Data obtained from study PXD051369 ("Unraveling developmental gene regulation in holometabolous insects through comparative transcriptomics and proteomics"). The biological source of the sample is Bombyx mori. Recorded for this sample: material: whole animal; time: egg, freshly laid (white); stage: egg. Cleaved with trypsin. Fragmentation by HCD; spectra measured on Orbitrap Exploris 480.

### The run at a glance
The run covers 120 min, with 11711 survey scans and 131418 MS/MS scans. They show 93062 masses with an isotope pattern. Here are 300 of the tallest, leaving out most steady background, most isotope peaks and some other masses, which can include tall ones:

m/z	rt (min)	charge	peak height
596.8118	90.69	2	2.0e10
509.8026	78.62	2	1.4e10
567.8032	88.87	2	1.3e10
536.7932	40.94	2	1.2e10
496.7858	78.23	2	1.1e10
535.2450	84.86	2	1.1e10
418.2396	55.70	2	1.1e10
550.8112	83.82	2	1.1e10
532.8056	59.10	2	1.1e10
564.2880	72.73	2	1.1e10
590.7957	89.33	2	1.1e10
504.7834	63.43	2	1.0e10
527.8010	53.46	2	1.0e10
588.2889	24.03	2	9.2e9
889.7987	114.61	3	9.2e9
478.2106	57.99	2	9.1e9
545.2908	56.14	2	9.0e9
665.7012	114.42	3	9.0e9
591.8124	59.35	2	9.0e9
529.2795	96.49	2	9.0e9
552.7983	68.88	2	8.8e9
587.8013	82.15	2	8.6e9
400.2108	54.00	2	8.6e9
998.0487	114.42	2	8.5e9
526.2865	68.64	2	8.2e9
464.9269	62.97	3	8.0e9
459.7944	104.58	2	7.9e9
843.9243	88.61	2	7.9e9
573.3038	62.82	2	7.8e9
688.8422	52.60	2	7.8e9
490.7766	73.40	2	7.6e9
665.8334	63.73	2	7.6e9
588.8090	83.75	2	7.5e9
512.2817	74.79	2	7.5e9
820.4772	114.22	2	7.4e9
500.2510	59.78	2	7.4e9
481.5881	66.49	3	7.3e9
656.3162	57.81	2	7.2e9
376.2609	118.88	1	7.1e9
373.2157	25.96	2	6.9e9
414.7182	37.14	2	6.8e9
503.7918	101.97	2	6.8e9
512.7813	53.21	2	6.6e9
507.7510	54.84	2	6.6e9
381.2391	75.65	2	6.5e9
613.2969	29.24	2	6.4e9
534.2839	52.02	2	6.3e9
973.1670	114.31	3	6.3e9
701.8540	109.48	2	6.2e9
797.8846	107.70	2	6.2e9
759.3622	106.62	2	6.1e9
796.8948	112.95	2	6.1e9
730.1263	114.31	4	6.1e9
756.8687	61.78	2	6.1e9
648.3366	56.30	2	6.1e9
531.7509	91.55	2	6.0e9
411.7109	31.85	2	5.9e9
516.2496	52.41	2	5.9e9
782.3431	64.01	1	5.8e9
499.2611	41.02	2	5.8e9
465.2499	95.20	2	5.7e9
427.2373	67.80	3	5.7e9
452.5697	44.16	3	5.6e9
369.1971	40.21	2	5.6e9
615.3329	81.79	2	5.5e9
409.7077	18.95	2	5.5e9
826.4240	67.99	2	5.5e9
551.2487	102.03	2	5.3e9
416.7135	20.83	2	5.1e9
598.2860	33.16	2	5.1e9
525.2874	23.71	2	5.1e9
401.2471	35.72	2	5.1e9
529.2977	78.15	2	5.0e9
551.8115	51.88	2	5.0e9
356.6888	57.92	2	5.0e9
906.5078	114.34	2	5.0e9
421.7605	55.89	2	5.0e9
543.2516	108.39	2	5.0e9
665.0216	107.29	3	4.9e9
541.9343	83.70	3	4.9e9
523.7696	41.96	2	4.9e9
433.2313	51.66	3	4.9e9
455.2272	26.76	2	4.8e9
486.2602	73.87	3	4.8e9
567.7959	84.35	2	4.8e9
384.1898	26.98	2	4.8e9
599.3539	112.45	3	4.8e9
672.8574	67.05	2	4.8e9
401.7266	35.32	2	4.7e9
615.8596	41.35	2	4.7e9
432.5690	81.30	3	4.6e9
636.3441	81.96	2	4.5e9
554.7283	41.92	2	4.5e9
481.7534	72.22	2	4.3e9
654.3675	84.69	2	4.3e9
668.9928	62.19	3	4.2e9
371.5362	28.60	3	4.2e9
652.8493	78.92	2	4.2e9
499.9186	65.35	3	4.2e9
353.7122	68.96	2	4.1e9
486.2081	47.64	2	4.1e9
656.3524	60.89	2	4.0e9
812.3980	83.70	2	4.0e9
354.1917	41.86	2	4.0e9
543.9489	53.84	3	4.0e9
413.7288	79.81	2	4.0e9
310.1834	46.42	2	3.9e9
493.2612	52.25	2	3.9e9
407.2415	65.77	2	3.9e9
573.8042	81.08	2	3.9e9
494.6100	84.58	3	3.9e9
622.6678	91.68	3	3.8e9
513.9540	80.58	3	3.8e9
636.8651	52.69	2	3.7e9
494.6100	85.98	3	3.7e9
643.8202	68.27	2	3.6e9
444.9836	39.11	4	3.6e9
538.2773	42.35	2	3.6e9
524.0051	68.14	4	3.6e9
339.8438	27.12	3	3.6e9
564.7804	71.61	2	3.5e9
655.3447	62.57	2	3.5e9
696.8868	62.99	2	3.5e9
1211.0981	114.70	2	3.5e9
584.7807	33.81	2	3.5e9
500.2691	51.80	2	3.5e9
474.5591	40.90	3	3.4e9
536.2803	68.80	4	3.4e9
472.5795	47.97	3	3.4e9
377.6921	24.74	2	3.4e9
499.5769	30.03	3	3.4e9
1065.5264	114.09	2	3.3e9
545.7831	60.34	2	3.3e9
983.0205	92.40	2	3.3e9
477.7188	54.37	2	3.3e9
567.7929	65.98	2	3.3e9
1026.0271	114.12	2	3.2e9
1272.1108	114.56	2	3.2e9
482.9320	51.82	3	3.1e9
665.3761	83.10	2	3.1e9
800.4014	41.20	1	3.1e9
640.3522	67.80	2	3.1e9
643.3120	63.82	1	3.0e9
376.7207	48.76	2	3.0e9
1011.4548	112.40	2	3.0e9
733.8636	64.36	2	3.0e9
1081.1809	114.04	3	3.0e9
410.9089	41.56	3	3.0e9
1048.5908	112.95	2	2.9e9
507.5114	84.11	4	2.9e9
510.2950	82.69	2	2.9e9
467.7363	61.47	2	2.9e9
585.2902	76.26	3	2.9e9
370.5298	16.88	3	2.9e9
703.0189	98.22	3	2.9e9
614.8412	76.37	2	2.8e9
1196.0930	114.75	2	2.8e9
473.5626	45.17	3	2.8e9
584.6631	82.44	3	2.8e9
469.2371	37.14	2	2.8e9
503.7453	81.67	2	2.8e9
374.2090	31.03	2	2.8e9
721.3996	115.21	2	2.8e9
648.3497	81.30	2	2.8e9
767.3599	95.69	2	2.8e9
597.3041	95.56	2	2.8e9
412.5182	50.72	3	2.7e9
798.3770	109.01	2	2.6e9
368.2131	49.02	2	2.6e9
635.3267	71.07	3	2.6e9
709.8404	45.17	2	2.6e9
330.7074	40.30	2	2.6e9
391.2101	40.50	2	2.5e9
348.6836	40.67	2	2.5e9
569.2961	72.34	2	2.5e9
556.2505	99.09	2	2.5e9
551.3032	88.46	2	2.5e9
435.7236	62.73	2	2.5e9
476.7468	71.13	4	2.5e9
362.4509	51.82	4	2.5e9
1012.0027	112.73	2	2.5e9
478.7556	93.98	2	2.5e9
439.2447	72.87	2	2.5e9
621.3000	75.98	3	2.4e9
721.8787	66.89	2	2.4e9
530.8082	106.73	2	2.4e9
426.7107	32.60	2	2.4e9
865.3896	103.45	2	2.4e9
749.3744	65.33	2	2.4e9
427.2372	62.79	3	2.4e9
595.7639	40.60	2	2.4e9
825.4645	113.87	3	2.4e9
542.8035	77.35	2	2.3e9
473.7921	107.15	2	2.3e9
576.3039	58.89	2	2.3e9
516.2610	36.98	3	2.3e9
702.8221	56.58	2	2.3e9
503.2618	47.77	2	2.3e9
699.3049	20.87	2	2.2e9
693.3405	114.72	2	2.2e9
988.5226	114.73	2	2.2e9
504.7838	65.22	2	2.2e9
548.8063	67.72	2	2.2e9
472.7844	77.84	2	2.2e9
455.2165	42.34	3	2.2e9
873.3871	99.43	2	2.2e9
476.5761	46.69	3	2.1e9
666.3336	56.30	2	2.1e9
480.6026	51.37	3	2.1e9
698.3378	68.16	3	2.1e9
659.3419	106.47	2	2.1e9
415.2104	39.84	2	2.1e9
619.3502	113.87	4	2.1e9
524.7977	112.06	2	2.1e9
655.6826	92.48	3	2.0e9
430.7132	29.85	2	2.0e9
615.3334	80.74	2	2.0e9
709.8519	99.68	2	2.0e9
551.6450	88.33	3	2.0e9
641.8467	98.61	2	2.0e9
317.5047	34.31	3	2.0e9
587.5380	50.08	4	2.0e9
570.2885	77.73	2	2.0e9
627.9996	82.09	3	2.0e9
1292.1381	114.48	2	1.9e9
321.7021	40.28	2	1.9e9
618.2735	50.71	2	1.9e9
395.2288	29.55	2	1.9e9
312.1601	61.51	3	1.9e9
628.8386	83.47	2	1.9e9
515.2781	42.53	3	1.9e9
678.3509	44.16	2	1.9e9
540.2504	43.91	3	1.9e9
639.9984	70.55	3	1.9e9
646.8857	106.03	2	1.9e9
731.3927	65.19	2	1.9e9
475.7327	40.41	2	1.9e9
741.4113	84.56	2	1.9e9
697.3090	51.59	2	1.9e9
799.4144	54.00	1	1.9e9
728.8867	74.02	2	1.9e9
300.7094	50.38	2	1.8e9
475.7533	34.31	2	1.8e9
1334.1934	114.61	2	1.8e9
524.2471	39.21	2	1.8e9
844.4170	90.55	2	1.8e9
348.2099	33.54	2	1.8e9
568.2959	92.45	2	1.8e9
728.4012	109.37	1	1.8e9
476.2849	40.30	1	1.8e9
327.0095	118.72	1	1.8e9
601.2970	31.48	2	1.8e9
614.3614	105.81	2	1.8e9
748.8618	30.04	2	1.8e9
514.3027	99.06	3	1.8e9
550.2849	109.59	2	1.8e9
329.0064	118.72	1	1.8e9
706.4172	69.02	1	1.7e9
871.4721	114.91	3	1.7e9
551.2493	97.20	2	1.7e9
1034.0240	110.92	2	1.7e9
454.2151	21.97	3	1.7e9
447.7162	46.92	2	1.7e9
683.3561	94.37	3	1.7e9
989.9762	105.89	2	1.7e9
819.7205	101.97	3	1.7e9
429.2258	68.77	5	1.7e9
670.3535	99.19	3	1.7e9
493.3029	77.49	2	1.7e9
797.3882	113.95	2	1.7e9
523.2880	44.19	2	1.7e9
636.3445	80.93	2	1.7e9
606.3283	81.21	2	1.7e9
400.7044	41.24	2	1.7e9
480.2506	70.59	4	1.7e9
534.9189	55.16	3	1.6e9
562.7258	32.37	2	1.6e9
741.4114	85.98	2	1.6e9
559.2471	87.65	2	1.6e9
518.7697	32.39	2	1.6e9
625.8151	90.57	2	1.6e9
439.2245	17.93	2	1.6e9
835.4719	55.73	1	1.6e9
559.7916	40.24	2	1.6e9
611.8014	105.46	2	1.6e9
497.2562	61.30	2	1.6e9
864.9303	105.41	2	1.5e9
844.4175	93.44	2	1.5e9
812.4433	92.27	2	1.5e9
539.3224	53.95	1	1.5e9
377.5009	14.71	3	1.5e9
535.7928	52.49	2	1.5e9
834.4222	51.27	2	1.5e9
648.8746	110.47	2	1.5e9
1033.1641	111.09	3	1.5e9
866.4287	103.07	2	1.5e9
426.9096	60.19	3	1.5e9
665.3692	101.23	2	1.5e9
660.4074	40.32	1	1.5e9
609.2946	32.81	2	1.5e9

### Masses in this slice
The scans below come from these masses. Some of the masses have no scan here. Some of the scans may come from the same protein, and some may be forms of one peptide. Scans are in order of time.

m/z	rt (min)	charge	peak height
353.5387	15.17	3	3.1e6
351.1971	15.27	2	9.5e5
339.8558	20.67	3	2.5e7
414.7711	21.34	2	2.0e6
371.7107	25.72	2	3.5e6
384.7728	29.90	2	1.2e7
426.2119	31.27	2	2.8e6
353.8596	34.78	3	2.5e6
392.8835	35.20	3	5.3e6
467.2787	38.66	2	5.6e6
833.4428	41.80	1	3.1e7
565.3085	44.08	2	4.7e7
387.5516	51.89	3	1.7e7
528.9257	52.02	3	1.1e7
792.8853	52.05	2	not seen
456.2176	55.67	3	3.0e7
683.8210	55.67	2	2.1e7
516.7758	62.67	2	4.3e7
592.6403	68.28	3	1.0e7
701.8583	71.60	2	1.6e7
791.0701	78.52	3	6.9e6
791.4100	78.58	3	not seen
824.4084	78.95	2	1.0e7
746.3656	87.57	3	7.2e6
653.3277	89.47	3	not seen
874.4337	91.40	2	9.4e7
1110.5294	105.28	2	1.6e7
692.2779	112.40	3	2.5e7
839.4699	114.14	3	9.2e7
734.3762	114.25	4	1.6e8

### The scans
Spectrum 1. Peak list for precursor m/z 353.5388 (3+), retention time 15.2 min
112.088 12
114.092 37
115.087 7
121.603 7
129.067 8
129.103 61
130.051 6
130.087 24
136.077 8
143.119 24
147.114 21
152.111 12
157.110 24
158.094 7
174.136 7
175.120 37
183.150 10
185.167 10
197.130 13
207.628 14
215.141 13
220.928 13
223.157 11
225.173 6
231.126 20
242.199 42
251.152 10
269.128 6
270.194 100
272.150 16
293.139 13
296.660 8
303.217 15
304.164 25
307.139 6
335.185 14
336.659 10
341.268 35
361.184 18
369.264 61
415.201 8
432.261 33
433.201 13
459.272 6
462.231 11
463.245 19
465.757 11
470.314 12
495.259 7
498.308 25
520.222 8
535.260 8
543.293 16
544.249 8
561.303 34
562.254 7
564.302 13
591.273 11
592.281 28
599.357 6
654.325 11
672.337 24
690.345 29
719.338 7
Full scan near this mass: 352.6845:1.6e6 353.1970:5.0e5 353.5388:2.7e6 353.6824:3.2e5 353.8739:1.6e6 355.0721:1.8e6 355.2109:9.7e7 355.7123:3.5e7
Suggested sequence: RIVEEERK (99%)
Protein: Stress-induced-phosphoprotein 1 (HOP, Q5CCL7)
Explained peaks: 112.088 [R-NH3 immonium]; 129.103 [y1-H2O]; 130.087 [y1-NH3]; 147.114 [y1]; 152.111 [y2++]; 207.628 [y3-H2O++]; 242.199 [a2]; 270.194 [b2]; 272.150 [y4-H2O++]; 303.217 [y2]; 341.268 [a3]; 369.264 [b3]; 432.261 [y3]; 470.314 [a4]; 498.308 [b4]; 543.293 [y4-H2O]; 561.303 [y4]; 672.337 [y5-H2O]; 690.345 [y5]

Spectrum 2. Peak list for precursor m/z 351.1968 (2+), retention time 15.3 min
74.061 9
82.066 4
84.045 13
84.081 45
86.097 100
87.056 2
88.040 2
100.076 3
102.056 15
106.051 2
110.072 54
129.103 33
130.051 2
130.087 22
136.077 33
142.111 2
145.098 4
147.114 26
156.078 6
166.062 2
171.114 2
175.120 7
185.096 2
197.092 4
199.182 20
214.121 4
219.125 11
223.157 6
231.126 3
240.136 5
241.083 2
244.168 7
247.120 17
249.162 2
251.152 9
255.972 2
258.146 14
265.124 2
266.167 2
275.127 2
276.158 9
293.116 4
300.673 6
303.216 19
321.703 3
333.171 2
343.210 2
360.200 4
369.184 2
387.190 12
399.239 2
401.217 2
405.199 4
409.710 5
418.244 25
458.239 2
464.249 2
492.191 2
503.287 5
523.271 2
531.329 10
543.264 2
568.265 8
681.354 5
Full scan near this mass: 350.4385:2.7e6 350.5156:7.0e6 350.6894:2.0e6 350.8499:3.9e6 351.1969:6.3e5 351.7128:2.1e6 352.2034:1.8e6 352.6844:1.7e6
Suggested sequence: TPSTAPK (99%)
Protein: Stress-induced-phosphoprotein 1 (HOP, Q5CCL7)
Explained peaks: 74.061 [a1]; 84.081 [K-NH3 immonium]; 129.103 [y1-H2O]; 130.087 [y1-NH3]; 147.114 [y1]; 171.114 [a2]; 244.168 [y2]; 258.146 [a3]; 300.673 [y6++]; 387.190 [b4]; 503.287 [y5]

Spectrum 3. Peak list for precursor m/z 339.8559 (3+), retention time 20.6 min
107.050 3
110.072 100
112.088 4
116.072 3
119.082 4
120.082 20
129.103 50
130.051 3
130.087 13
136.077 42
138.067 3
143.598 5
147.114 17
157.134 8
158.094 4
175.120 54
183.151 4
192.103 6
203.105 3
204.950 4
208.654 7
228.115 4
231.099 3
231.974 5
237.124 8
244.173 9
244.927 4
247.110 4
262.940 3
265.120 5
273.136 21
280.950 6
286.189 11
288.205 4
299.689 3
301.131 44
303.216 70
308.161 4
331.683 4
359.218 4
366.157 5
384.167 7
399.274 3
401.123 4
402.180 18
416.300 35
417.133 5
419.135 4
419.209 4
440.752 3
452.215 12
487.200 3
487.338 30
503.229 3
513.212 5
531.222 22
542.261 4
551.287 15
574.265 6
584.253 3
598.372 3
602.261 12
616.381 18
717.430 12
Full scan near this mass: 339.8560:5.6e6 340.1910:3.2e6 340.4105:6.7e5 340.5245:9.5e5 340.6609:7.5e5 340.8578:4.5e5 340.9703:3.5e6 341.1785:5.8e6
Suggested sequence: HYTEAIKR (99%)
Protein: Stress-induced-phosphoprotein 1 (HOP, Q5CCL7)
Explained peaks: 110.072 [H immonium]; 112.088 [R-NH3 immonium]; 136.077 [Y immonium]; 143.598 [y2-NH3++]; 158.094 [y1-NH3]; 175.120 [y1]; 203.105 [TE-CO internal]; 208.654 [y3++]; 231.099 [TE internal]; 237.124 [YT-CO internal]; 244.173 [y4++]; 247.110 [YT-H2O internal]; 265.120 [YT internal]; 273.136 [a2]; 286.189 [y2-NH3]; 299.689 [y5-H2O++]; 301.131 [b2]; 303.216 [y2]; 359.218 [y6++]; 384.167 [b3-H2O]; 399.274 [y3-NH3]; 402.180 [b3]; 416.300 [y3]; 440.752 [y7++]; 487.338 [y4]; 503.229 [a4]; 513.212 [b4-H2O]; 531.222 [b4]; 574.265 [a5]; 584.253 [b5-H2O]; 598.372 [y5-H2O]; 602.261 [b5]; 616.381 [y5]; 717.430 [y6]

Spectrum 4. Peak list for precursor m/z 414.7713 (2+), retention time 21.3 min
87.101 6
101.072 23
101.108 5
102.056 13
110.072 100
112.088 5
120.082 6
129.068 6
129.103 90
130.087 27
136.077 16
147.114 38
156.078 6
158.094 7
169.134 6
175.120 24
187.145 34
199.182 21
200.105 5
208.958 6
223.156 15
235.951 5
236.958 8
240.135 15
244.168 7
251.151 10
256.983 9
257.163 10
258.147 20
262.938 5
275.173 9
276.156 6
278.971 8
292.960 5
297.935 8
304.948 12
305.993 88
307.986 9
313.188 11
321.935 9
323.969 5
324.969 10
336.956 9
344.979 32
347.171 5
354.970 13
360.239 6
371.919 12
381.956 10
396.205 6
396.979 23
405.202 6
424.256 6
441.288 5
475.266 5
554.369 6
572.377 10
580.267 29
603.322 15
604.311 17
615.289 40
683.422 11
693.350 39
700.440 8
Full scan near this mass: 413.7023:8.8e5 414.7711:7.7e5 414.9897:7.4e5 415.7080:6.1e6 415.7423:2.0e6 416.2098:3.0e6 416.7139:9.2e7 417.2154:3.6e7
Suggested sequence: KQALIQK (95%)
Protein: Stress-induced-phosphoprotein 1 (HOP, Q5CCL7)
Explained peaks: 101.072 [Q immonium]; 101.108 [a1]; 129.103 [y1-H2O]; 130.087 [y1-NH3]; 147.114 [y1]; 240.135 [b2-NH3]; 257.163 [b2]; 258.147 [y2-NH3]; 275.173 [y2]; 424.256 [b4-NH3]; 441.288 [b4]; 554.369 [b5]; 572.377 [y5]; 700.440 [y6]

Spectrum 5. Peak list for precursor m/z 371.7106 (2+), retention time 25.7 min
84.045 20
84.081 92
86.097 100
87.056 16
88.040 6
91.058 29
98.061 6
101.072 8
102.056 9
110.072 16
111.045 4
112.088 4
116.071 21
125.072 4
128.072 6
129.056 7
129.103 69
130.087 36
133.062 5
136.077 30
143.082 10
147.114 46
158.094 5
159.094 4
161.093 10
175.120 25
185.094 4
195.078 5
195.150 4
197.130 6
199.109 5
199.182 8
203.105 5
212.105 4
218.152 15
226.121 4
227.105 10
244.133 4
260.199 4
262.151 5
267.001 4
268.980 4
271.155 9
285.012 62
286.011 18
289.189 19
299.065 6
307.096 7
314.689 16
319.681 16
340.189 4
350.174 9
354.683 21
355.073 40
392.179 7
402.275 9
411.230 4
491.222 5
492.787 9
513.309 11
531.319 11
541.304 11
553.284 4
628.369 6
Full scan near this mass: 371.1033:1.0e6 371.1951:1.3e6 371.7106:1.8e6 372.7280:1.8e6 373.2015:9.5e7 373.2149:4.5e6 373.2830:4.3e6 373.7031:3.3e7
Suggested sequence: NPEIAAK (99%)
Protein: Stress-induced-phosphoprotein 1 (HOP, Q5CCL7)
Explained peaks: 84.045 [E-H2O immonium]; 84.081 [K-NH3 immonium]; 86.097 [L/I immonium]; 87.056 [a1]; 102.056 [E immonium]; 129.103 [y1-H2O]; 130.087 [y1-NH3]; 147.114 [y1]; 195.078 [b2-NH3]; 212.105 [b2]; 218.152 [y2]; 289.189 [y3]; 314.689 [y6++]; 340.189 [PEI internal]; 402.275 [y4]; 411.230 [PEIA internal]; 513.309 [y5-H2O]; 531.319 [y5]; 628.369 [y6]

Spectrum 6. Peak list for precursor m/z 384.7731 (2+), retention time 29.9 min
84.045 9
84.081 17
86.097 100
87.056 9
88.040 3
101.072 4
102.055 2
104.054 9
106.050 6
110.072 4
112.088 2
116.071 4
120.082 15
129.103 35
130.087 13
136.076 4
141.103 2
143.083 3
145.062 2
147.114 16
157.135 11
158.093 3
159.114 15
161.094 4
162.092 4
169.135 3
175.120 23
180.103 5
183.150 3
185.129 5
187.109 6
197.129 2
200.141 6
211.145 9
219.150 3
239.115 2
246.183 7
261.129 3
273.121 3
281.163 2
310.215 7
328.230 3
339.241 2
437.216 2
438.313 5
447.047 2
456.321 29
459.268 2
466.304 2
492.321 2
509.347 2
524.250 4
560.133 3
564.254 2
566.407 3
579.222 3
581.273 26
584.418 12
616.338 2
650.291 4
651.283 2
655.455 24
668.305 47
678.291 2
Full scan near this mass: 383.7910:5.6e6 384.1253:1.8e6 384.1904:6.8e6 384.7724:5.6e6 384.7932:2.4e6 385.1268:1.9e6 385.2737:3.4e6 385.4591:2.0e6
Suggested sequence: IAKPLVK (98%)
Protein: Stress-induced-phosphoprotein 1 (HOP, Q5CCL7)
Explained peaks: 84.081 [K-NH3 immonium]; 86.097 [L/I immonium]; 129.103 [y1-H2O]; 130.087 [y1-NH3]; 147.114 [y1]; 157.135 [a2]; 185.129 [b2]; 197.129 [b4-NH3++]; 246.183 [y2]; 310.215 [PLV internal]; 328.230 [y6++]; 339.241 [KPL internal]; 438.313 [y4-H2O]; 456.321 [y4]; 584.418 [y5]; 655.455 [y6]

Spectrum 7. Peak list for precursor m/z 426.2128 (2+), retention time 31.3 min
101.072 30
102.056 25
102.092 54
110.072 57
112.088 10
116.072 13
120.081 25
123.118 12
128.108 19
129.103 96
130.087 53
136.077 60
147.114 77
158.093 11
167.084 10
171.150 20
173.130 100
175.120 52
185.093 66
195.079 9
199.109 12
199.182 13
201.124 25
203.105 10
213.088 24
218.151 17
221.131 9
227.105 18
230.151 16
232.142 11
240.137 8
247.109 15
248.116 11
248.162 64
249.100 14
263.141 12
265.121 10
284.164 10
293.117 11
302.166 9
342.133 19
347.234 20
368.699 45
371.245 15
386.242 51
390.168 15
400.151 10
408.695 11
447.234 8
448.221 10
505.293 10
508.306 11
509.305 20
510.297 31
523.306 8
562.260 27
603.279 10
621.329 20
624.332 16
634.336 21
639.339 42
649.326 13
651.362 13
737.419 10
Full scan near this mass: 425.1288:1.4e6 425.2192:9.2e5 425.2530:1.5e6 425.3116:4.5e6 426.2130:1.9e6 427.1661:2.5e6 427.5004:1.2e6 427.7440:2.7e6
Suggested sequence: DPEYVTK (99%)
Protein: Stress-induced-phosphoprotein 1 (HOP, Q5CCL7)
Explained peaks: 102.056 [E immonium]; 129.103 [y1-H2O]; 130.087 [y1-NH3]; 136.077 [Y immonium]; 147.114 [y1]; 185.093 [a2]; 195.079 [b2-H2O]; 213.088 [b2]; 230.151 [y2-H2O]; 248.162 [y2]; 342.133 [b3]; 347.234 [y3]; 368.699 [y6++]; 390.168 [PEY internal]; 510.297 [y4]; 621.329 [y5-H2O]; 639.339 [y5]

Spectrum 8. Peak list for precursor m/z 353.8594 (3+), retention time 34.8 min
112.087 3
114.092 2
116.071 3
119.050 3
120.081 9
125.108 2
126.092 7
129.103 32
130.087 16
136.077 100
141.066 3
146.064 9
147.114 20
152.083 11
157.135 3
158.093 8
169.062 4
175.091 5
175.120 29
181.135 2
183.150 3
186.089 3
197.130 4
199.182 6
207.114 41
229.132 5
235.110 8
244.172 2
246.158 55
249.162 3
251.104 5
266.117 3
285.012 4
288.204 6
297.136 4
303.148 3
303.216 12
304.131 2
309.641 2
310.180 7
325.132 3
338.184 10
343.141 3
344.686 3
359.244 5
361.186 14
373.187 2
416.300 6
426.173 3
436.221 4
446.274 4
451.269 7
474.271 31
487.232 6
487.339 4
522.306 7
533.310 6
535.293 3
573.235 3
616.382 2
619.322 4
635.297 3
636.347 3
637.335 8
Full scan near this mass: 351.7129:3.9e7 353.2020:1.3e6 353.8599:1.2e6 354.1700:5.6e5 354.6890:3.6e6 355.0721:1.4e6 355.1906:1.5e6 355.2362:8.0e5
Against scan 3, the neutral mass is about 42.01 Da heavier. The peaks in common include that scan's y1, y2, y3, y4, y4++ and y5. Moved by the same mass: that scan's b2 to 343.141, b4 to 573.235.
Suggested sequence: (+42.01)-HYTEAIKR (85%)
Protein: Stress-induced-phosphoprotein 1 (HOP, Q5CCL7)
Explained peaks: 112.087 [R-NH3 immonium]; 136.077 [Y immonium]; 152.083 [a1]; 158.093 [y1-NH3]; 175.120 [y1]; 244.172 [y4++]; 303.216 [y2]; 325.132 [b2-H2O]; 343.141 [b2]; 416.300 [y3]; 487.339 [y4]; 573.235 [b4]; 616.382 [y5]

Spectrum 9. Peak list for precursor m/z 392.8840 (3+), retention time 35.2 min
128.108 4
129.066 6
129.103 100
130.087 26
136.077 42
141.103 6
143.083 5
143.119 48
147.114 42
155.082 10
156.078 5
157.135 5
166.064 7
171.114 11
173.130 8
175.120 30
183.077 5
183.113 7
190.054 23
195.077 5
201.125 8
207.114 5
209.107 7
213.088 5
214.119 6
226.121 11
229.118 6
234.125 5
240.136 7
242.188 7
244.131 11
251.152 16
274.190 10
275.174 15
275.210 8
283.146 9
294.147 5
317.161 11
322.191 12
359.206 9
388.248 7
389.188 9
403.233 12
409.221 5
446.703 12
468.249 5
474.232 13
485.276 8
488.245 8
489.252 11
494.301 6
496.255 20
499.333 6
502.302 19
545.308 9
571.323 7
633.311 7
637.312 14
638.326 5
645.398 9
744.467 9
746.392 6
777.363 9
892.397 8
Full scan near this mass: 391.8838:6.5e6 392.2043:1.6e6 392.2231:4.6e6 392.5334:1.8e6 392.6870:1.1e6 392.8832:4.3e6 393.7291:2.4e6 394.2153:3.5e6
Suggested sequence: (+42.01)-M(+15.99)DKVEQLKK (99%)
Protein: Stress-induced-phosphoprotein 1 (HOP, Q5CCL7)
Explained peaks: 129.103 [y1-H2O]; 130.087 [y1-NH3]; 147.114 [y1]; 190.054 [b1]; 275.210 [y2]; 468.249 [b4-CH4SO]; 494.301 [y8++]; 645.398 [y5]; 744.467 [y6]

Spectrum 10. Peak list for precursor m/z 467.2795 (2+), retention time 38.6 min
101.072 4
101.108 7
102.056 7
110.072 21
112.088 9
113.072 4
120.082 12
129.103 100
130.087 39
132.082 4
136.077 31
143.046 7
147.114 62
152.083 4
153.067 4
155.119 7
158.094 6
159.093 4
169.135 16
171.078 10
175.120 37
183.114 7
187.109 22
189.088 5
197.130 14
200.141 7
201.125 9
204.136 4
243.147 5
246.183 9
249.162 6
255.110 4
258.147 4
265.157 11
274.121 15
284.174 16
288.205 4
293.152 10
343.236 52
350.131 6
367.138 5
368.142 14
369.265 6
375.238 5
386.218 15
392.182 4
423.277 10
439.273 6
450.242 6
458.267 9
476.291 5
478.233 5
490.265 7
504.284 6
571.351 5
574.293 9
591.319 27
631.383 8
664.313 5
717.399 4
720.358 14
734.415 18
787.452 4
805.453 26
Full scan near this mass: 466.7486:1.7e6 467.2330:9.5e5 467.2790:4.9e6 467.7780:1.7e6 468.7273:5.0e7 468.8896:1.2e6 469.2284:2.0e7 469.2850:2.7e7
Suggested sequence: KAYIDPVK (90%)
Protein: Stress-induced-phosphoprotein 1 (HOP, Q5CCL7)
Explained peaks: 101.108 [a1]; 129.103 [y1-H2O]; 130.087 [y1-NH3]; 136.077 [Y immonium]; 147.114 [y1]; 183.114 [b2-NH3]; 200.141 [b2]; 246.183 [y2]; 343.236 [y3]; 392.182 [YID internal]; 458.267 [y4]; 476.291 [b4]; 571.351 [y5]; 574.293 [b5-NH3]; 591.319 [b5]; 734.415 [y6]; 805.453 [y7]

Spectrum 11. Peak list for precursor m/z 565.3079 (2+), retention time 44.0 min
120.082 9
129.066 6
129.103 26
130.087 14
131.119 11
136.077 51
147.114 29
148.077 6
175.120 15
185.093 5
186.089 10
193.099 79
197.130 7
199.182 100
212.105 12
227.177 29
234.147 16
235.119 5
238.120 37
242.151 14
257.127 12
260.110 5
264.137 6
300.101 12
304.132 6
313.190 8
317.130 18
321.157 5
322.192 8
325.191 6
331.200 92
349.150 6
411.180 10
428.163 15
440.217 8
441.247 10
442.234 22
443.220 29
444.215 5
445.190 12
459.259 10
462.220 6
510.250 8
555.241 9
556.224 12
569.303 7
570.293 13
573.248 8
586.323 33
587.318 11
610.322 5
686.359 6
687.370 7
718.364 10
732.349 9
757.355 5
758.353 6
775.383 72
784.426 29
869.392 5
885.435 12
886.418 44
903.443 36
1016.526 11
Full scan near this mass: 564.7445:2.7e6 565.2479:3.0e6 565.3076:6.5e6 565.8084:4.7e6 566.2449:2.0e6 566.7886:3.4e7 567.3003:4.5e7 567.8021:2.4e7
Suggested sequence: ILQGMQQPSK (99%)
Protein: Stress-induced-phosphoprotein 1 (HOP, Q5CCL7)
Explained peaks: 129.103 [y1-H2O]; 130.087 [y1-NH3]; 147.114 [y1]; 185.093 [PS internal]; 186.089 [QG internal]; 199.182 [a2]; 227.177 [b2]; 234.147 [y2]; 242.151 [LQ internal]; 257.127 [QQ internal]; 260.110 [MQ internal]; 313.190 [y3-H2O]; 317.130 [QGM internal]; 331.200 [y3]; 441.247 [y4-H2O]; 442.234 [y4-NH3]; 443.220 [y8-H2O++]; 445.190 [QGMQ internal]; 459.259 [y4]; 569.303 [y5-H2O]; 570.293 [y5-NH3]; 587.318 [y5]; 718.364 [y6]; 758.353 [y7-NH3]; 775.383 [y7]; 885.435 [y8-H2O]; 886.418 [y8-NH3]; 903.443 [y8]; 1016.526 [y9]

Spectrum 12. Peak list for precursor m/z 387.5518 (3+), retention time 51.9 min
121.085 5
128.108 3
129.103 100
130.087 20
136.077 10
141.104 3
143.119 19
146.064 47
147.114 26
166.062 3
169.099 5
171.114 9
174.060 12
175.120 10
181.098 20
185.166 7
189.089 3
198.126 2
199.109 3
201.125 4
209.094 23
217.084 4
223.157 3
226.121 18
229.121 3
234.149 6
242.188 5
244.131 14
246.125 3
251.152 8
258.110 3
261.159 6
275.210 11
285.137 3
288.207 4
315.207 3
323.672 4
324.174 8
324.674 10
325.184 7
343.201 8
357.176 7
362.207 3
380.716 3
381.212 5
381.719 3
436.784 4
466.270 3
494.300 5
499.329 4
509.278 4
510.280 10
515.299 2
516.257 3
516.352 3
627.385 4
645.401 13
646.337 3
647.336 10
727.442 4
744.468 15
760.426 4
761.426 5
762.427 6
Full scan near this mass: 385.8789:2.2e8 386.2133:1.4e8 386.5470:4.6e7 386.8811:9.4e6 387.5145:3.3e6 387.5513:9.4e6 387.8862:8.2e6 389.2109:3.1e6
Relative to scan 9, the neutral mass is about 16.00 Da lighter. Shared peaks include scan 9's y1, y2, y5, y6 and y8++. Moved by the same mass: scan 9's b1 to 174.060.
Suggested sequence: (+42.01)-MDKVEQLKK (99%)
Protein: Stress-induced-phosphoprotein 1 (HOP, Q5CCL7)
Explained peaks: 129.103 [y1-H2O]; 130.087 [y1-NH3]; 146.064 [a1]; 147.114 [y1]; 174.060 [b1]; 209.094 [b3++]; 275.210 [y2]; 343.201 [DKV internal]; 436.784 [y7++]; 494.300 [y8++]; 499.329 [y4-NH3]; 516.257 [b4]; 516.352 [y4]; 627.385 [y5-H2O]; 645.401 [y5]; 727.442 [y6-NH3]; 744.468 [y6]

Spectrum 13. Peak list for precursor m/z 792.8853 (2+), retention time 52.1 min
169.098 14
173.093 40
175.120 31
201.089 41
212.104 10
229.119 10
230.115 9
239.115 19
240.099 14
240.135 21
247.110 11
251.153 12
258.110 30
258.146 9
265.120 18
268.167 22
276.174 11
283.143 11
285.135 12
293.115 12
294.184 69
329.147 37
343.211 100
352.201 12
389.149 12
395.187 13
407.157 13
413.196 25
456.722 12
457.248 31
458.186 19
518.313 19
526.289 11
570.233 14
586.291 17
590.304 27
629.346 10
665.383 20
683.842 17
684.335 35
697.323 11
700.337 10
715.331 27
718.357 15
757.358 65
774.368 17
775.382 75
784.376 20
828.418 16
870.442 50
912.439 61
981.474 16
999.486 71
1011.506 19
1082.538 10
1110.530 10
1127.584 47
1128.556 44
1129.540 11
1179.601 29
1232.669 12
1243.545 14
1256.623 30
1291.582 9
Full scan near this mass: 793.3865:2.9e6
Suggested sequence: AEQEKELGNEYFK (99%)
Protein: Stress-induced-phosphoprotein 1 (HOP, Q5CCL7)
Explained peaks: 173.093 [a2]; 201.089 [b2]; 230.115 [EQ-CO internal]; 240.099 [EQ-H2O internal]; 240.135 [EK-H2O internal]; 258.110 [EQ internal]; 258.146 [EK internal]; 276.174 [y2-H2O]; 294.184 [y2]; 329.147 [b3]; 457.248 [y3]; 458.186 [b4]; 586.291 [b5]; 683.842 [y11-H2O++]; 684.335 [y11-NH3++]; 697.323 [b6-H2O]; 700.337 [y5]; 715.331 [b6]; 757.358 [y6]; 784.376 [precursor-NH3++]; 828.418 [b7]; 870.442 [y7]; 981.474 [b9-H2O]; 999.486 [b9]; 1127.584 [y9]; 1256.623 [y10]; 1291.582 [b11]
Further peaks fit a co-eluting peptide: EYNPAVHGPYDPAR (2+), giving 175.120 [y1]; 293.115 [b2]; 343.211 [y3]; 407.157 [b3]; 718.357 [y6]; 775.382 [y7]; 912.439 [y8]; 1011.506 [y9]; 1179.601 [y11]; 1243.545 [b11]

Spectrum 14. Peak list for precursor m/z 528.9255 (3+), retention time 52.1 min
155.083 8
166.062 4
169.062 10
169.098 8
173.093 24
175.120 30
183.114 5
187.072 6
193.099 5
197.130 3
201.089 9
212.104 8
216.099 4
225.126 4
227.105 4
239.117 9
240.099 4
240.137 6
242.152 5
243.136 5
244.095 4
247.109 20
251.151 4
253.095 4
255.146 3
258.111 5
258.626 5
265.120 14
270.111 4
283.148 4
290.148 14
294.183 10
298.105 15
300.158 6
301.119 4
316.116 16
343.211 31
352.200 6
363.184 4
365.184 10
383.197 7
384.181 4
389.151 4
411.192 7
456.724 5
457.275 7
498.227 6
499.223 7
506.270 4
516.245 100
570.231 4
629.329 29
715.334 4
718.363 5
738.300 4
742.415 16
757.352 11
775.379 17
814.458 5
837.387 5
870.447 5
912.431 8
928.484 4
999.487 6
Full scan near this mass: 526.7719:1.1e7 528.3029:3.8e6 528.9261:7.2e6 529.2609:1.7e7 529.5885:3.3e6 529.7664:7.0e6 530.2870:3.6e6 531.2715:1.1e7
The same neutral mass as scan 13, in a different charge state and at about the same time. Shared peaks include scan 13's b2, b6, b9, y2, y6 and y7.
Suggested sequence: AEQEKELGNEYFK (90%)
Protein: Stress-induced-phosphoprotein 1 (HOP, Q5CCL7)
Explained peaks: 173.093 [a2]; 201.089 [b2]; 294.183 [y2]; 715.334 [b6]; 757.352 [y6]; 870.447 [y7]; 999.487 [b9]
Further peaks fit a co-eluting peptide: EGELLPEDR (2+), giving 175.120 [y1]; 187.072 [b2]; 290.148 [y2]; 316.116 [b3]; 516.245 [y4]; 629.329 [y5]; 742.415 [y6]; 928.484 [y8]

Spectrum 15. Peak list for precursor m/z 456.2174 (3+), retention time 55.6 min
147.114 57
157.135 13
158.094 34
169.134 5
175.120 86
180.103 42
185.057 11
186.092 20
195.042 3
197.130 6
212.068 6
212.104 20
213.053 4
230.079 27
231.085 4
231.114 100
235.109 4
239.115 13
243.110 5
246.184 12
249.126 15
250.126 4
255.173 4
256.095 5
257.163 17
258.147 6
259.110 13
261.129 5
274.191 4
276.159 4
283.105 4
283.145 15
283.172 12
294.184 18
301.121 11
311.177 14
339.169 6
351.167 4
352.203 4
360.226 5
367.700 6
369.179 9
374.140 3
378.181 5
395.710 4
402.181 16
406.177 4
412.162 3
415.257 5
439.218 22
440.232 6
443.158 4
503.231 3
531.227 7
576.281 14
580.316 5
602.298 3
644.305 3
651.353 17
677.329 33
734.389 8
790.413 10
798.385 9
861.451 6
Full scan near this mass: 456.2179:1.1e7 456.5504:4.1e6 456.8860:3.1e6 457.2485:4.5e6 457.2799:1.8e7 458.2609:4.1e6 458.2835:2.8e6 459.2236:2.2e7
Suggested sequence: EFDNAITHYEK (99%)
Protein: Stress-induced-phosphoprotein 1 (HOP, Q5CCL7)
Explained peaks: 147.114 [y1]; 249.126 [a2]; 258.147 [y2-H2O]; 259.110 [b2-H2O]; 276.159 [y2]; 339.169 [y5++]; 352.203 [ITH internal]; 374.140 [b3-H2O]; 395.710 [y6++]; 402.181 [THY internal]; 439.218 [y3]; 531.227 [THYE internal]; 576.281 [y4]; 677.329 [y5]; 790.413 [y6]; 861.451 [y7]

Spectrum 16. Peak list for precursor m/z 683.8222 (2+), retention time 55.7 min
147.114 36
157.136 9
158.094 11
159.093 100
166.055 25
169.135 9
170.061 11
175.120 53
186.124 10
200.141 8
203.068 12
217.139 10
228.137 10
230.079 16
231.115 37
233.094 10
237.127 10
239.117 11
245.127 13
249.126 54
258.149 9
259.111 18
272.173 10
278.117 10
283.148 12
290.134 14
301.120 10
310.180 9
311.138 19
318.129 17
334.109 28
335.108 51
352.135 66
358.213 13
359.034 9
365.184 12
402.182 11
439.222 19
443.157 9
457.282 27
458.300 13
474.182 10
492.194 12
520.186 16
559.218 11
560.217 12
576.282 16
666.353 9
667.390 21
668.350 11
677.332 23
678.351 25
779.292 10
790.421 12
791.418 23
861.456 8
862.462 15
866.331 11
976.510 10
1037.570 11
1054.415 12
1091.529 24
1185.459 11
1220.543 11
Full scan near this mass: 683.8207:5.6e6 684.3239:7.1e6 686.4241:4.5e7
Same neutral mass as scan 15, at another charge and at about the same time. Recurring here: scan 15's y1, y3, y4, y5, y6 and y7.
Suggested sequence: EFDNAITHYEK (99%)
Protein: Stress-induced-phosphoprotein 1 (HOP, Q5CCL7)
Explained peaks: 147.114 [y1]; 249.126 [a2]; 258.149 [y2-H2O]; 259.111 [b2-H2O]; 439.222 [y3]; 559.218 [b5-H2O]; 576.282 [y4]; 677.332 [y5]; 790.421 [y6]; 861.456 [y7]; 1220.543 [b10]

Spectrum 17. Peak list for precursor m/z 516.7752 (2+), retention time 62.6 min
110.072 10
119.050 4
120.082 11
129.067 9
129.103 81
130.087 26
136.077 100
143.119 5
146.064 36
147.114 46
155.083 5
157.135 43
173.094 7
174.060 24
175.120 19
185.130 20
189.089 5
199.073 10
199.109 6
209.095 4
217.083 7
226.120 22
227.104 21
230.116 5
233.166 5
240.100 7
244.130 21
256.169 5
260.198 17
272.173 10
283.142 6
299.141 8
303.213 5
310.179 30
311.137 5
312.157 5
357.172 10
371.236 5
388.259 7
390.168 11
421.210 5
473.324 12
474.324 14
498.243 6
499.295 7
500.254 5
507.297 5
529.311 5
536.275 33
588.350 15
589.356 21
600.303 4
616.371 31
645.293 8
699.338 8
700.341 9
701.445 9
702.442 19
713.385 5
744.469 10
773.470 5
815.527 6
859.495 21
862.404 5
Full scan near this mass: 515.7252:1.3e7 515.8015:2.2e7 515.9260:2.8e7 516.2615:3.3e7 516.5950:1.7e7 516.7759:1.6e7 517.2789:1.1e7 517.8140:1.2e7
Compared with scan 12, this peptide measures about 128.10 Da lighter. The peaks in common include scan 12's b1 and y1. Shifted by that mass: that scan's y4 to 388.259 (y3 here), y6 to 616.371 (y5 here).
Suggested sequence: (+42.01)-MDKVEQLK (99%)
Protein: Stress-induced-phosphoprotein 1 (HOP, Q5CCL7)
Explained peaks: 129.103 [y1-H2O]; 130.087 [y1-NH3]; 146.064 [a1]; 147.114 [y1]; 174.060 [b1]; 260.198 [y2]; 371.236 [y3-NH3]; 388.259 [y3]; 498.243 [b4-H2O]; 499.295 [y4-H2O]; 616.371 [y5]; 645.293 [b5]; 744.469 [y6]; 859.495 [y7]
Further peaks fit a co-eluting peptide: ALATQQAYYPEYK (3+), giving 185.130 [b2]; 256.169 [b3]; 310.179 [y2]; 536.275 [y4]; 699.338 [y5]; 862.404 [y6]

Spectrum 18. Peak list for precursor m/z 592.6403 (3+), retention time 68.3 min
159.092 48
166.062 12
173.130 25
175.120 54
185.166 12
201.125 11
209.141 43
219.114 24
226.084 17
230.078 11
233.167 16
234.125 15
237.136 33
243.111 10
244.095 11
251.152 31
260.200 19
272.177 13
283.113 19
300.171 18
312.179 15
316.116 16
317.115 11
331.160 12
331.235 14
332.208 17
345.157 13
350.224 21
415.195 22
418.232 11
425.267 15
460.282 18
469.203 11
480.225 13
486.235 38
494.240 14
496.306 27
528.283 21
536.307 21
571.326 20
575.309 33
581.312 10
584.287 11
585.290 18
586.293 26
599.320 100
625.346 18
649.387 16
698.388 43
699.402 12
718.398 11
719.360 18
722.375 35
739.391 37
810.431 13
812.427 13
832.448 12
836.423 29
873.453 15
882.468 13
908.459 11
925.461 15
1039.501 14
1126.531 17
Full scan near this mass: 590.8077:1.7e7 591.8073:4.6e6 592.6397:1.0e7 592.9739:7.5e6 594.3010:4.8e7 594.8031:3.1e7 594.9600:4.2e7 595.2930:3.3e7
Suggested sequence: KGNDALVNQNFDEAIK (99%)
Protein: Stress-induced-phosphoprotein 1 (HOP, Q5CCL7)
Explained peaks: 260.200 [y2]; 272.177 [a3]; 300.171 [b3]; 316.116 [DEA internal]; 331.235 [y3]; 415.195 [b4]; 460.282 [y4]; 469.203 [b5-NH3]; 486.235 [b5]; 571.326 [a6]; 575.309 [y5]; 581.312 [b6-H2O]; 599.320 [b6]; 698.388 [b7]; 722.375 [y6]; 812.427 [b8]; 836.423 [y7]
Further peaks fit a co-eluting peptide: HVIWLSNDANEAIHR (3+), giving 175.120 [y1]; 237.136 [b2]; 312.179 [y2]; 350.224 [b3]; 425.267 [y3]; 496.306 [y4]; 625.346 [y5]; 649.387 [b5]; 739.391 [y6]; 810.431 [y7]; 925.461 [y8]; 1039.501 [y9]; 1126.531 [y10]

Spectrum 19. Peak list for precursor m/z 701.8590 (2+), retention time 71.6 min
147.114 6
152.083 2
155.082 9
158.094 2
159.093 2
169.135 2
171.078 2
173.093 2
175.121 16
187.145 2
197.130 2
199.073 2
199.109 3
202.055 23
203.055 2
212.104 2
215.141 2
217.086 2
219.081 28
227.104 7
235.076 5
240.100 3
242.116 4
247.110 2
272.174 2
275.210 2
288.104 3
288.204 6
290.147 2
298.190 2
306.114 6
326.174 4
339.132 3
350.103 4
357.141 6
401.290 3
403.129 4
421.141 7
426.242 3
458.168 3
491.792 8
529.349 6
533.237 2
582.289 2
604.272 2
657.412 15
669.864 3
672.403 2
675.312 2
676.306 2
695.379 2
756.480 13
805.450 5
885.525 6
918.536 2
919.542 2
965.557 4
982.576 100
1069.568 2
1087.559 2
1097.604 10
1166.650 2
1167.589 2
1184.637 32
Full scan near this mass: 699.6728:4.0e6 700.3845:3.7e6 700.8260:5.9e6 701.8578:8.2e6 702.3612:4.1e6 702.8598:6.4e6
Suggested sequence: AM(+15.99)SDPEVQQILR (99%)
Protein: Stress-induced-phosphoprotein 1 (HOP, Q5CCL7)
Explained peaks: 155.082 [b2-CH4SO]; 158.094 [y1-NH3]; 175.121 [y1]; 199.109 [PE-CO internal]; 219.081 [b2]; 227.104 [PE internal]; 235.076 [M(+15.99)S internal]; 242.116 [b3-CH4SO]; 288.104 [b3-H2O]; 288.204 [y2]; 306.114 [b3]; 326.174 [PEV internal]; 350.103 [M(+15.99)SD internal]; 357.141 [b4-CH4SO]; 401.290 [y3]; 403.129 [b4-H2O]; 421.141 [b4]; 491.792 [y8++]; 529.349 [y4]; 582.289 [PEVQQ internal]; 657.412 [y5]; 669.864 [precursor-CH4SO++]; 695.379 [PEVQQI internal]; 756.480 [y6]; 885.525 [y7]; 965.557 [y8-NH3]; 982.576 [y8]; 1097.604 [y9]; 1184.637 [y10]

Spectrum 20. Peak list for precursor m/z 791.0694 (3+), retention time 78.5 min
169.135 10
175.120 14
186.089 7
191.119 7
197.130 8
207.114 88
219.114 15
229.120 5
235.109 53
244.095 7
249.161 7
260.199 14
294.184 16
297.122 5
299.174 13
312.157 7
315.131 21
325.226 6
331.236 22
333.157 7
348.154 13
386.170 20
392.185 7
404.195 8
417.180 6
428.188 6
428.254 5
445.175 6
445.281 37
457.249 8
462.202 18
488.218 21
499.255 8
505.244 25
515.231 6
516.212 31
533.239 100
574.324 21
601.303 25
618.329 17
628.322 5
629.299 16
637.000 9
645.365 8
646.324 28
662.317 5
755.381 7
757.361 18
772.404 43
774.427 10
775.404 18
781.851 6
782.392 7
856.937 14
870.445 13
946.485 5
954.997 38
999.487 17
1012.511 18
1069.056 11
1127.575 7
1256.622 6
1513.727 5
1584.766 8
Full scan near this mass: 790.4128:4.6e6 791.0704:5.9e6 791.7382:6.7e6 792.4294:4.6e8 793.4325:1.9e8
Against scan 13, the neutral mass is about 786.43 Da heavier. Recurring here: that scan's y2, y3, y6, y7, y9 and y10.
Suggested sequence: AYIDPVKAEQEKELGNEYFK (99%)
Protein: Stress-induced-phosphoprotein 1 (HOP, Q5CCL7)
Explained peaks: 207.114 [a2]; 235.109 [b2]; 294.184 [y2]; 312.157 [DPV internal]; 325.226 [PVK internal]; 392.185 [YID internal]; 428.254 [VKAE internal]; 457.249 [y3]; 757.361 [y6]; 856.937 [y14++]; 870.445 [y7]; 946.485 [y16-NH3++]; 954.997 [y16++]; 999.487 [y8]; 1012.511 [y17++]; 1069.056 [y18++]; 1127.575 [y9]; 1256.622 [y10]; 1513.727 [y12]; 1584.766 [y13]

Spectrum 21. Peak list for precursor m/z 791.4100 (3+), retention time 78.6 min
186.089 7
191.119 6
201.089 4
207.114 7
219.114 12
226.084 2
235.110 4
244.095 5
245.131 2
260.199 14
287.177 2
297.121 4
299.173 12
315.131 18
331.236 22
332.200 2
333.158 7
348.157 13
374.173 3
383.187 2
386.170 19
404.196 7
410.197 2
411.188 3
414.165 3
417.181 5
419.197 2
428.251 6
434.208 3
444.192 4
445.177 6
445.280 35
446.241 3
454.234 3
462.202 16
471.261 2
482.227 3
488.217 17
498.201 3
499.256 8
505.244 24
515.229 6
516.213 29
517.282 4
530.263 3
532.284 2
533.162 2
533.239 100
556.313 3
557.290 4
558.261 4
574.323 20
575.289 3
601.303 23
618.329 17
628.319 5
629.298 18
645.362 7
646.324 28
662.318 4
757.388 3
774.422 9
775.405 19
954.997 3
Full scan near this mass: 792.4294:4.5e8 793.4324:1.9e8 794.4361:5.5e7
Suggested sequence: AYIDPVKAEQEKELGNEYFK with an M+1 precursor (45%)
Protein: Stress-induced-phosphoprotein 1 (HOP, Q5CCL7), if the peptide is right
Explained peaks: 207.114 [a2]; 235.110 [b2]; 954.997 [y16++]

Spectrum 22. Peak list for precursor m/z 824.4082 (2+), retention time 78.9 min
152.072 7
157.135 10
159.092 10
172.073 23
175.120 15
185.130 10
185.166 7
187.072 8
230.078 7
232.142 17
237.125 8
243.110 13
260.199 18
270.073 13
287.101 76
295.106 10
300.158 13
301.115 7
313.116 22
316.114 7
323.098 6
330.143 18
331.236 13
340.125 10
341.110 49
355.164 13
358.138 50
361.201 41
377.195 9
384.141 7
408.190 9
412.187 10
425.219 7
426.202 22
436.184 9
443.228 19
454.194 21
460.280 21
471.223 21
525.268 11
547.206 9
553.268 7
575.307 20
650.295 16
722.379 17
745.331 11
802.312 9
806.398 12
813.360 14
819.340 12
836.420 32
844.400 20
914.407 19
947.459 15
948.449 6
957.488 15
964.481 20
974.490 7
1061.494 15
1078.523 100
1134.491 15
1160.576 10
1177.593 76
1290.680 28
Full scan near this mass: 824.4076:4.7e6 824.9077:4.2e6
Compared with scan 18, the neutral mass is about 128.10 Da lighter. Shared peaks include that scan's y2, y3, y4, y5, y6 and y7. Shifted by that mass: that scan's b3 to 172.073 (b2 here), b4 to 287.101 (b3 here), b5 to 358.138 (b4 here), b6 to 471.223 (b5 here).
Suggested sequence: GNDALVNQNFDEAIK (98%)
Protein: Stress-induced-phosphoprotein 1 (HOP, Q5CCL7)
Explained peaks: 157.135 [AL-CO internal]; 172.073 [b2]; 185.130 [AL internal]; 187.072 [DA internal]; 230.078 [ND internal]; 243.110 [NQ internal]; 260.199 [y2]; 270.073 [b3-NH3]; 287.101 [b3]; 300.158 [DAL internal]; 301.115 [NDA internal]; 316.114 [DEA internal]; 330.143 [a4]; 331.236 [y3]; 340.125 [b4-H2O]; 341.110 [b4-NH3]; 358.138 [b4]; 443.228 [a5]; 454.194 [b5-NH3]; 460.280 [y4]; 471.223 [b5]; 553.268 [b6-NH3]; 575.307 [y5]; 722.379 [y6]; 836.420 [y7]; 947.459 [y8-NH3]; 964.481 [y8]; 1061.494 [y9-NH3]; 1078.523 [y9]; 1160.576 [y10-NH3]; 1177.593 [y10]; 1290.680 [y11]

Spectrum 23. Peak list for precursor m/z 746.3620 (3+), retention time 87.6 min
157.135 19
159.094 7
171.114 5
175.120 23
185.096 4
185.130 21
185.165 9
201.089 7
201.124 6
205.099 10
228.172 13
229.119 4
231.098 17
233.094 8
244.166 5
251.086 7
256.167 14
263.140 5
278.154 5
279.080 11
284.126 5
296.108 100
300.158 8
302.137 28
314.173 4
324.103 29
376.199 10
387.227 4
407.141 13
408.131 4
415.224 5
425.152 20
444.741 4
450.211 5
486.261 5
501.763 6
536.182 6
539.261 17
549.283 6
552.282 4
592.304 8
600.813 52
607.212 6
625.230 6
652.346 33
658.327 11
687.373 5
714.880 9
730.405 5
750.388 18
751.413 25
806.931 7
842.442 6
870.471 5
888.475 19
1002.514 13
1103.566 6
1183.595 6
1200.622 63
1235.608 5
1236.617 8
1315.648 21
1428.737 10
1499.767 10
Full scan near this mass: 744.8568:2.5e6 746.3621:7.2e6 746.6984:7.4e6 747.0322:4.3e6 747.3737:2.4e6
Suggested sequence: C(+57.02)YTEAIALDPTNHVLYSNR (99%)
Protein: Stress-induced-phosphoprotein 1 (HOP, Q5CCL7)
Explained peaks: 157.135 [AI-CO internal]; 175.120 [y1]; 185.130 [AI internal]; 201.089 [EA internal]; 201.124 [LD-CO internal]; 229.119 [LD internal]; 231.098 [TE internal]; 256.167 [AIA internal]; 284.126 [TEA-H2O internal]; 296.108 [a2]; 300.158 [ALD internal]; 302.137 [TEA internal]; 314.173 [EAI internal]; 324.103 [b2]; 376.199 [y3]; 407.141 [b3-H2O]; 415.224 [TEAI internal]; 425.152 [b3]; 444.741 [y7++]; 450.211 [PTNH internal]; 501.763 [y8++]; 536.182 [b4-H2O]; 539.261 [y4]; 549.283 [PTNHV internal]; 552.282 [y9++]; 592.304 [y10-NH3++]; 600.813 [y10++]; 625.230 [b5]; 652.346 [y5]; 658.327 [y11++]; 750.388 [y13++]; 751.413 [y6]; 806.931 [y14++]; 842.442 [y15++]; 870.471 [y7-H2O]; 888.475 [y7]; 1002.514 [y8]; 1103.566 [y9]; 1183.595 [y10-NH3]; 1200.622 [y10]; 1315.648 [y11]; 1428.737 [y12]; 1499.767 [y13]

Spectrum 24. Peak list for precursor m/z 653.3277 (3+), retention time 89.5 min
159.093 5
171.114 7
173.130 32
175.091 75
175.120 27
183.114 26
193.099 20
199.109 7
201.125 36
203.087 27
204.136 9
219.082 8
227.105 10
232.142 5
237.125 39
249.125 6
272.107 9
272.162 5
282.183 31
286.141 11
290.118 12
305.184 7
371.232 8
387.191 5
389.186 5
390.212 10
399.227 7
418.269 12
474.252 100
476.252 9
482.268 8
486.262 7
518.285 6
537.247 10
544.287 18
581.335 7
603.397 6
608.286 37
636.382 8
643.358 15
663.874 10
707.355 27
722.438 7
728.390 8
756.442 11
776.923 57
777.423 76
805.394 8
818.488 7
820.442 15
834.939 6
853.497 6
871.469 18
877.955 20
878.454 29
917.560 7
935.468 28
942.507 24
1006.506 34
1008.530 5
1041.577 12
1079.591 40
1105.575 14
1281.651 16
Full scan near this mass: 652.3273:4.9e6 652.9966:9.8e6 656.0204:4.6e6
Suggested sequence: AMSDPEVQQILRDPAMR with an M+1 precursor (90%)
Protein: Stress-induced-phosphoprotein 1 (HOP, Q5CCL7)
Explained peaks: 175.091 [a2]; 175.120 [y1]; 203.087 [b2]; 272.107 [b3-H2O]; 286.141 [y5-H2O++]; 290.118 [b3]; 474.252 [y4]; 663.874 [y11++]; 728.390 [y12++]; 776.923 [y13++]; 777.423 [y13++ M+1]; 877.955 [y15++]; 878.454 [y15++ M+1]

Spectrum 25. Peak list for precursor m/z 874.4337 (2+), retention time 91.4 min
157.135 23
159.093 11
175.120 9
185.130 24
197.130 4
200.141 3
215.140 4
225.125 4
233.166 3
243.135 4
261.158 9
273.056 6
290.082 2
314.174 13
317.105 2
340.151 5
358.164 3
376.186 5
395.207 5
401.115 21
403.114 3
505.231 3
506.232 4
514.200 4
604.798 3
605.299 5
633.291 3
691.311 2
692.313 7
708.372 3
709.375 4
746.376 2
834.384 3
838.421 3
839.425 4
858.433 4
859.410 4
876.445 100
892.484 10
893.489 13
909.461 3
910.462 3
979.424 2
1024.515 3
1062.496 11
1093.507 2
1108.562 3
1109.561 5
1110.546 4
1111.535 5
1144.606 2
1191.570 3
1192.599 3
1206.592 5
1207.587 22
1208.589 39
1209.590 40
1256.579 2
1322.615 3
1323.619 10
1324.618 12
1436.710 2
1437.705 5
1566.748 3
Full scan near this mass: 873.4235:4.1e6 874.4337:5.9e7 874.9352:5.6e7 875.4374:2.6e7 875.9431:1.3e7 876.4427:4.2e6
Suggested sequence: ALELDPSNAEALEGYR (90%)
Protein: Stress-induced-phosphoprotein 1 (HOP, Q5CCL7)
Explained peaks: 157.135 [a2]; 175.120 [y1]; 185.130 [b2]; 314.174 [b3]; 340.151 [ELD-H2O internal]; 358.164 [ELD internal]; 395.207 [y3]; 708.372 [y6]; 1111.535 [b11]; 1206.592 [y11]; 1207.587 [b12-NH3]

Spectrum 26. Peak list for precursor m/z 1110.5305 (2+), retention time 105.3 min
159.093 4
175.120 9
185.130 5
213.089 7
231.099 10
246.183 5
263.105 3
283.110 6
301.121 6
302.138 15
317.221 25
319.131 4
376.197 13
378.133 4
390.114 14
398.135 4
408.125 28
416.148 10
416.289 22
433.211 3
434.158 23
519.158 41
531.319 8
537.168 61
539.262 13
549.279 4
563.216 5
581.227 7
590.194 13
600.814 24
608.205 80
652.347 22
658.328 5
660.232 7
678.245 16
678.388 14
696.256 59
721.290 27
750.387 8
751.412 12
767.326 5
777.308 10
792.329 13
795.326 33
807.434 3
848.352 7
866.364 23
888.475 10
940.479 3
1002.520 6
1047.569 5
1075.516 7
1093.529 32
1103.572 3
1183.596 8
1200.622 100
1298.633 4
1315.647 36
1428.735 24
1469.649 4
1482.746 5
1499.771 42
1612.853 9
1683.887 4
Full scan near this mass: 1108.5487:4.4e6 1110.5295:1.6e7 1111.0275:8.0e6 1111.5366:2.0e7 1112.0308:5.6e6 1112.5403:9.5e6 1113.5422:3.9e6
Against scan 23, the neutral mass is about 17.02 Da lighter. Shared peaks include scan 23's y9, y10, y10++, y11, y11++, y12, y13 and y13++. Shifted by that mass: that scan's b3 to 408.125, b5 to 608.205.
Suggested sequence: C(+39.99)YTEAIALDPTNHVLYSNR (70%)
Protein: Stress-induced-phosphoprotein 1 (HOP, Q5CCL7), if the peptide is right
Explained peaks: 175.120 [y1]; 185.130 [AI internal]; 213.089 [DP internal]; 231.099 [TE internal]; 302.138 [TEA internal]; 376.197 [y3]; 390.114 [b3-H2O]; 408.125 [b3]; 519.158 [b4-H2O]; 537.168 [b4]; 539.262 [y4]; 549.279 [PTNHV internal]; 590.194 [b5-H2O]; 600.814 [y10++]; 608.205 [b5]; 652.347 [y5]; 658.328 [y11++]; 721.290 [b6]; 750.387 [y13++]; 751.412 [y6]; 792.329 [b7]; 888.475 [y7]; 1002.520 [y8]; 1103.572 [y9]; 1183.596 [y10-NH3]; 1200.622 [y10]; 1298.633 [y11-NH3]; 1315.647 [y11]; 1428.735 [y12]; 1469.649 [b13]; 1482.746 [y13-NH3]; 1499.771 [y13]; 1612.853 [y14]; 1683.887 [y15]

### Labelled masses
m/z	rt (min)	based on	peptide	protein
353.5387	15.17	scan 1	RIVEEERK	HOP
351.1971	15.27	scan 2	TPSTAPK	HOP
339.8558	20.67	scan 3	HYTEAIKR	HOP
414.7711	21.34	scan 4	KQALIQK	HOP
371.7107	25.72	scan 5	NPEIAAK	HOP
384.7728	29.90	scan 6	IAKPLVK	HOP
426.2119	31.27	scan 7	DPEYVTK	HOP
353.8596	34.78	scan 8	(+42.01)-HYTEAIKR	HOP
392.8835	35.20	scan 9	(+42.01)-M(+15.99)DKVEQLKK	HOP
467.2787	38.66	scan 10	KAYIDPVK	HOP
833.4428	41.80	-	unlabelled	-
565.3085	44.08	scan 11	ILQGMQQPSK	HOP
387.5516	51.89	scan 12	(+42.01)-MDKVEQLKK	HOP
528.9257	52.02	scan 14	AEQEKELGNEYFK	HOP
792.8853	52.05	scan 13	AEQEKELGNEYFK	HOP
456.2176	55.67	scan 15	EFDNAITHYEK	HOP
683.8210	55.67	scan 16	EFDNAITHYEK	HOP
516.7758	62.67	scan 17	(+42.01)-MDKVEQLK	HOP
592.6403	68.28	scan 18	KGNDALVNQNFDEAIK	HOP
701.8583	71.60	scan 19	AM(+15.99)SDPEVQQILR	HOP
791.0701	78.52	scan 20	AYIDPVKAEQEKELGNEYFK	HOP
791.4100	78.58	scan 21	AYIDPVKAEQEKELGNEYFK with an M+1 precursor (only a guess)	HOP, if the peptide is right
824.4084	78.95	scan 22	GNDALVNQNFDEAIK	HOP
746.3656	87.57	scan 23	C(+57.02)YTEAIALDPTNHVLYSNR	HOP
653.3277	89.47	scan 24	AMSDPEVQQILRDPAMR with an M+1 precursor	HOP
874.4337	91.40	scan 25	ALELDPSNAEALEGYR	HOP
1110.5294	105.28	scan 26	C(+39.99)YTEAIALDPTNHVLYSNR (uncertain)	HOP, if the peptide is right
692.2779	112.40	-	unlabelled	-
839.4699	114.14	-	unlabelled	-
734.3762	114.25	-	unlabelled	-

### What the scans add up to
- Scans 1, 2, 3, 4, 5, 6, 7, 8, 9, 10, 11, 12, 13, 14, 15, 16, 17, 18, 19, 20, 22, 23, 24 and 25: 20 peptides of Stress-induced-phosphoprotein 1 (HOP, Q5CCL7). These scans cover residues 1-44, 144-157, 200-206, 224-230, 241-251, 346-373, 383-390, 438-447, 455-470, 487-503 and 522-528 of its 541 residues. Scans 21 and 26 may belong here too.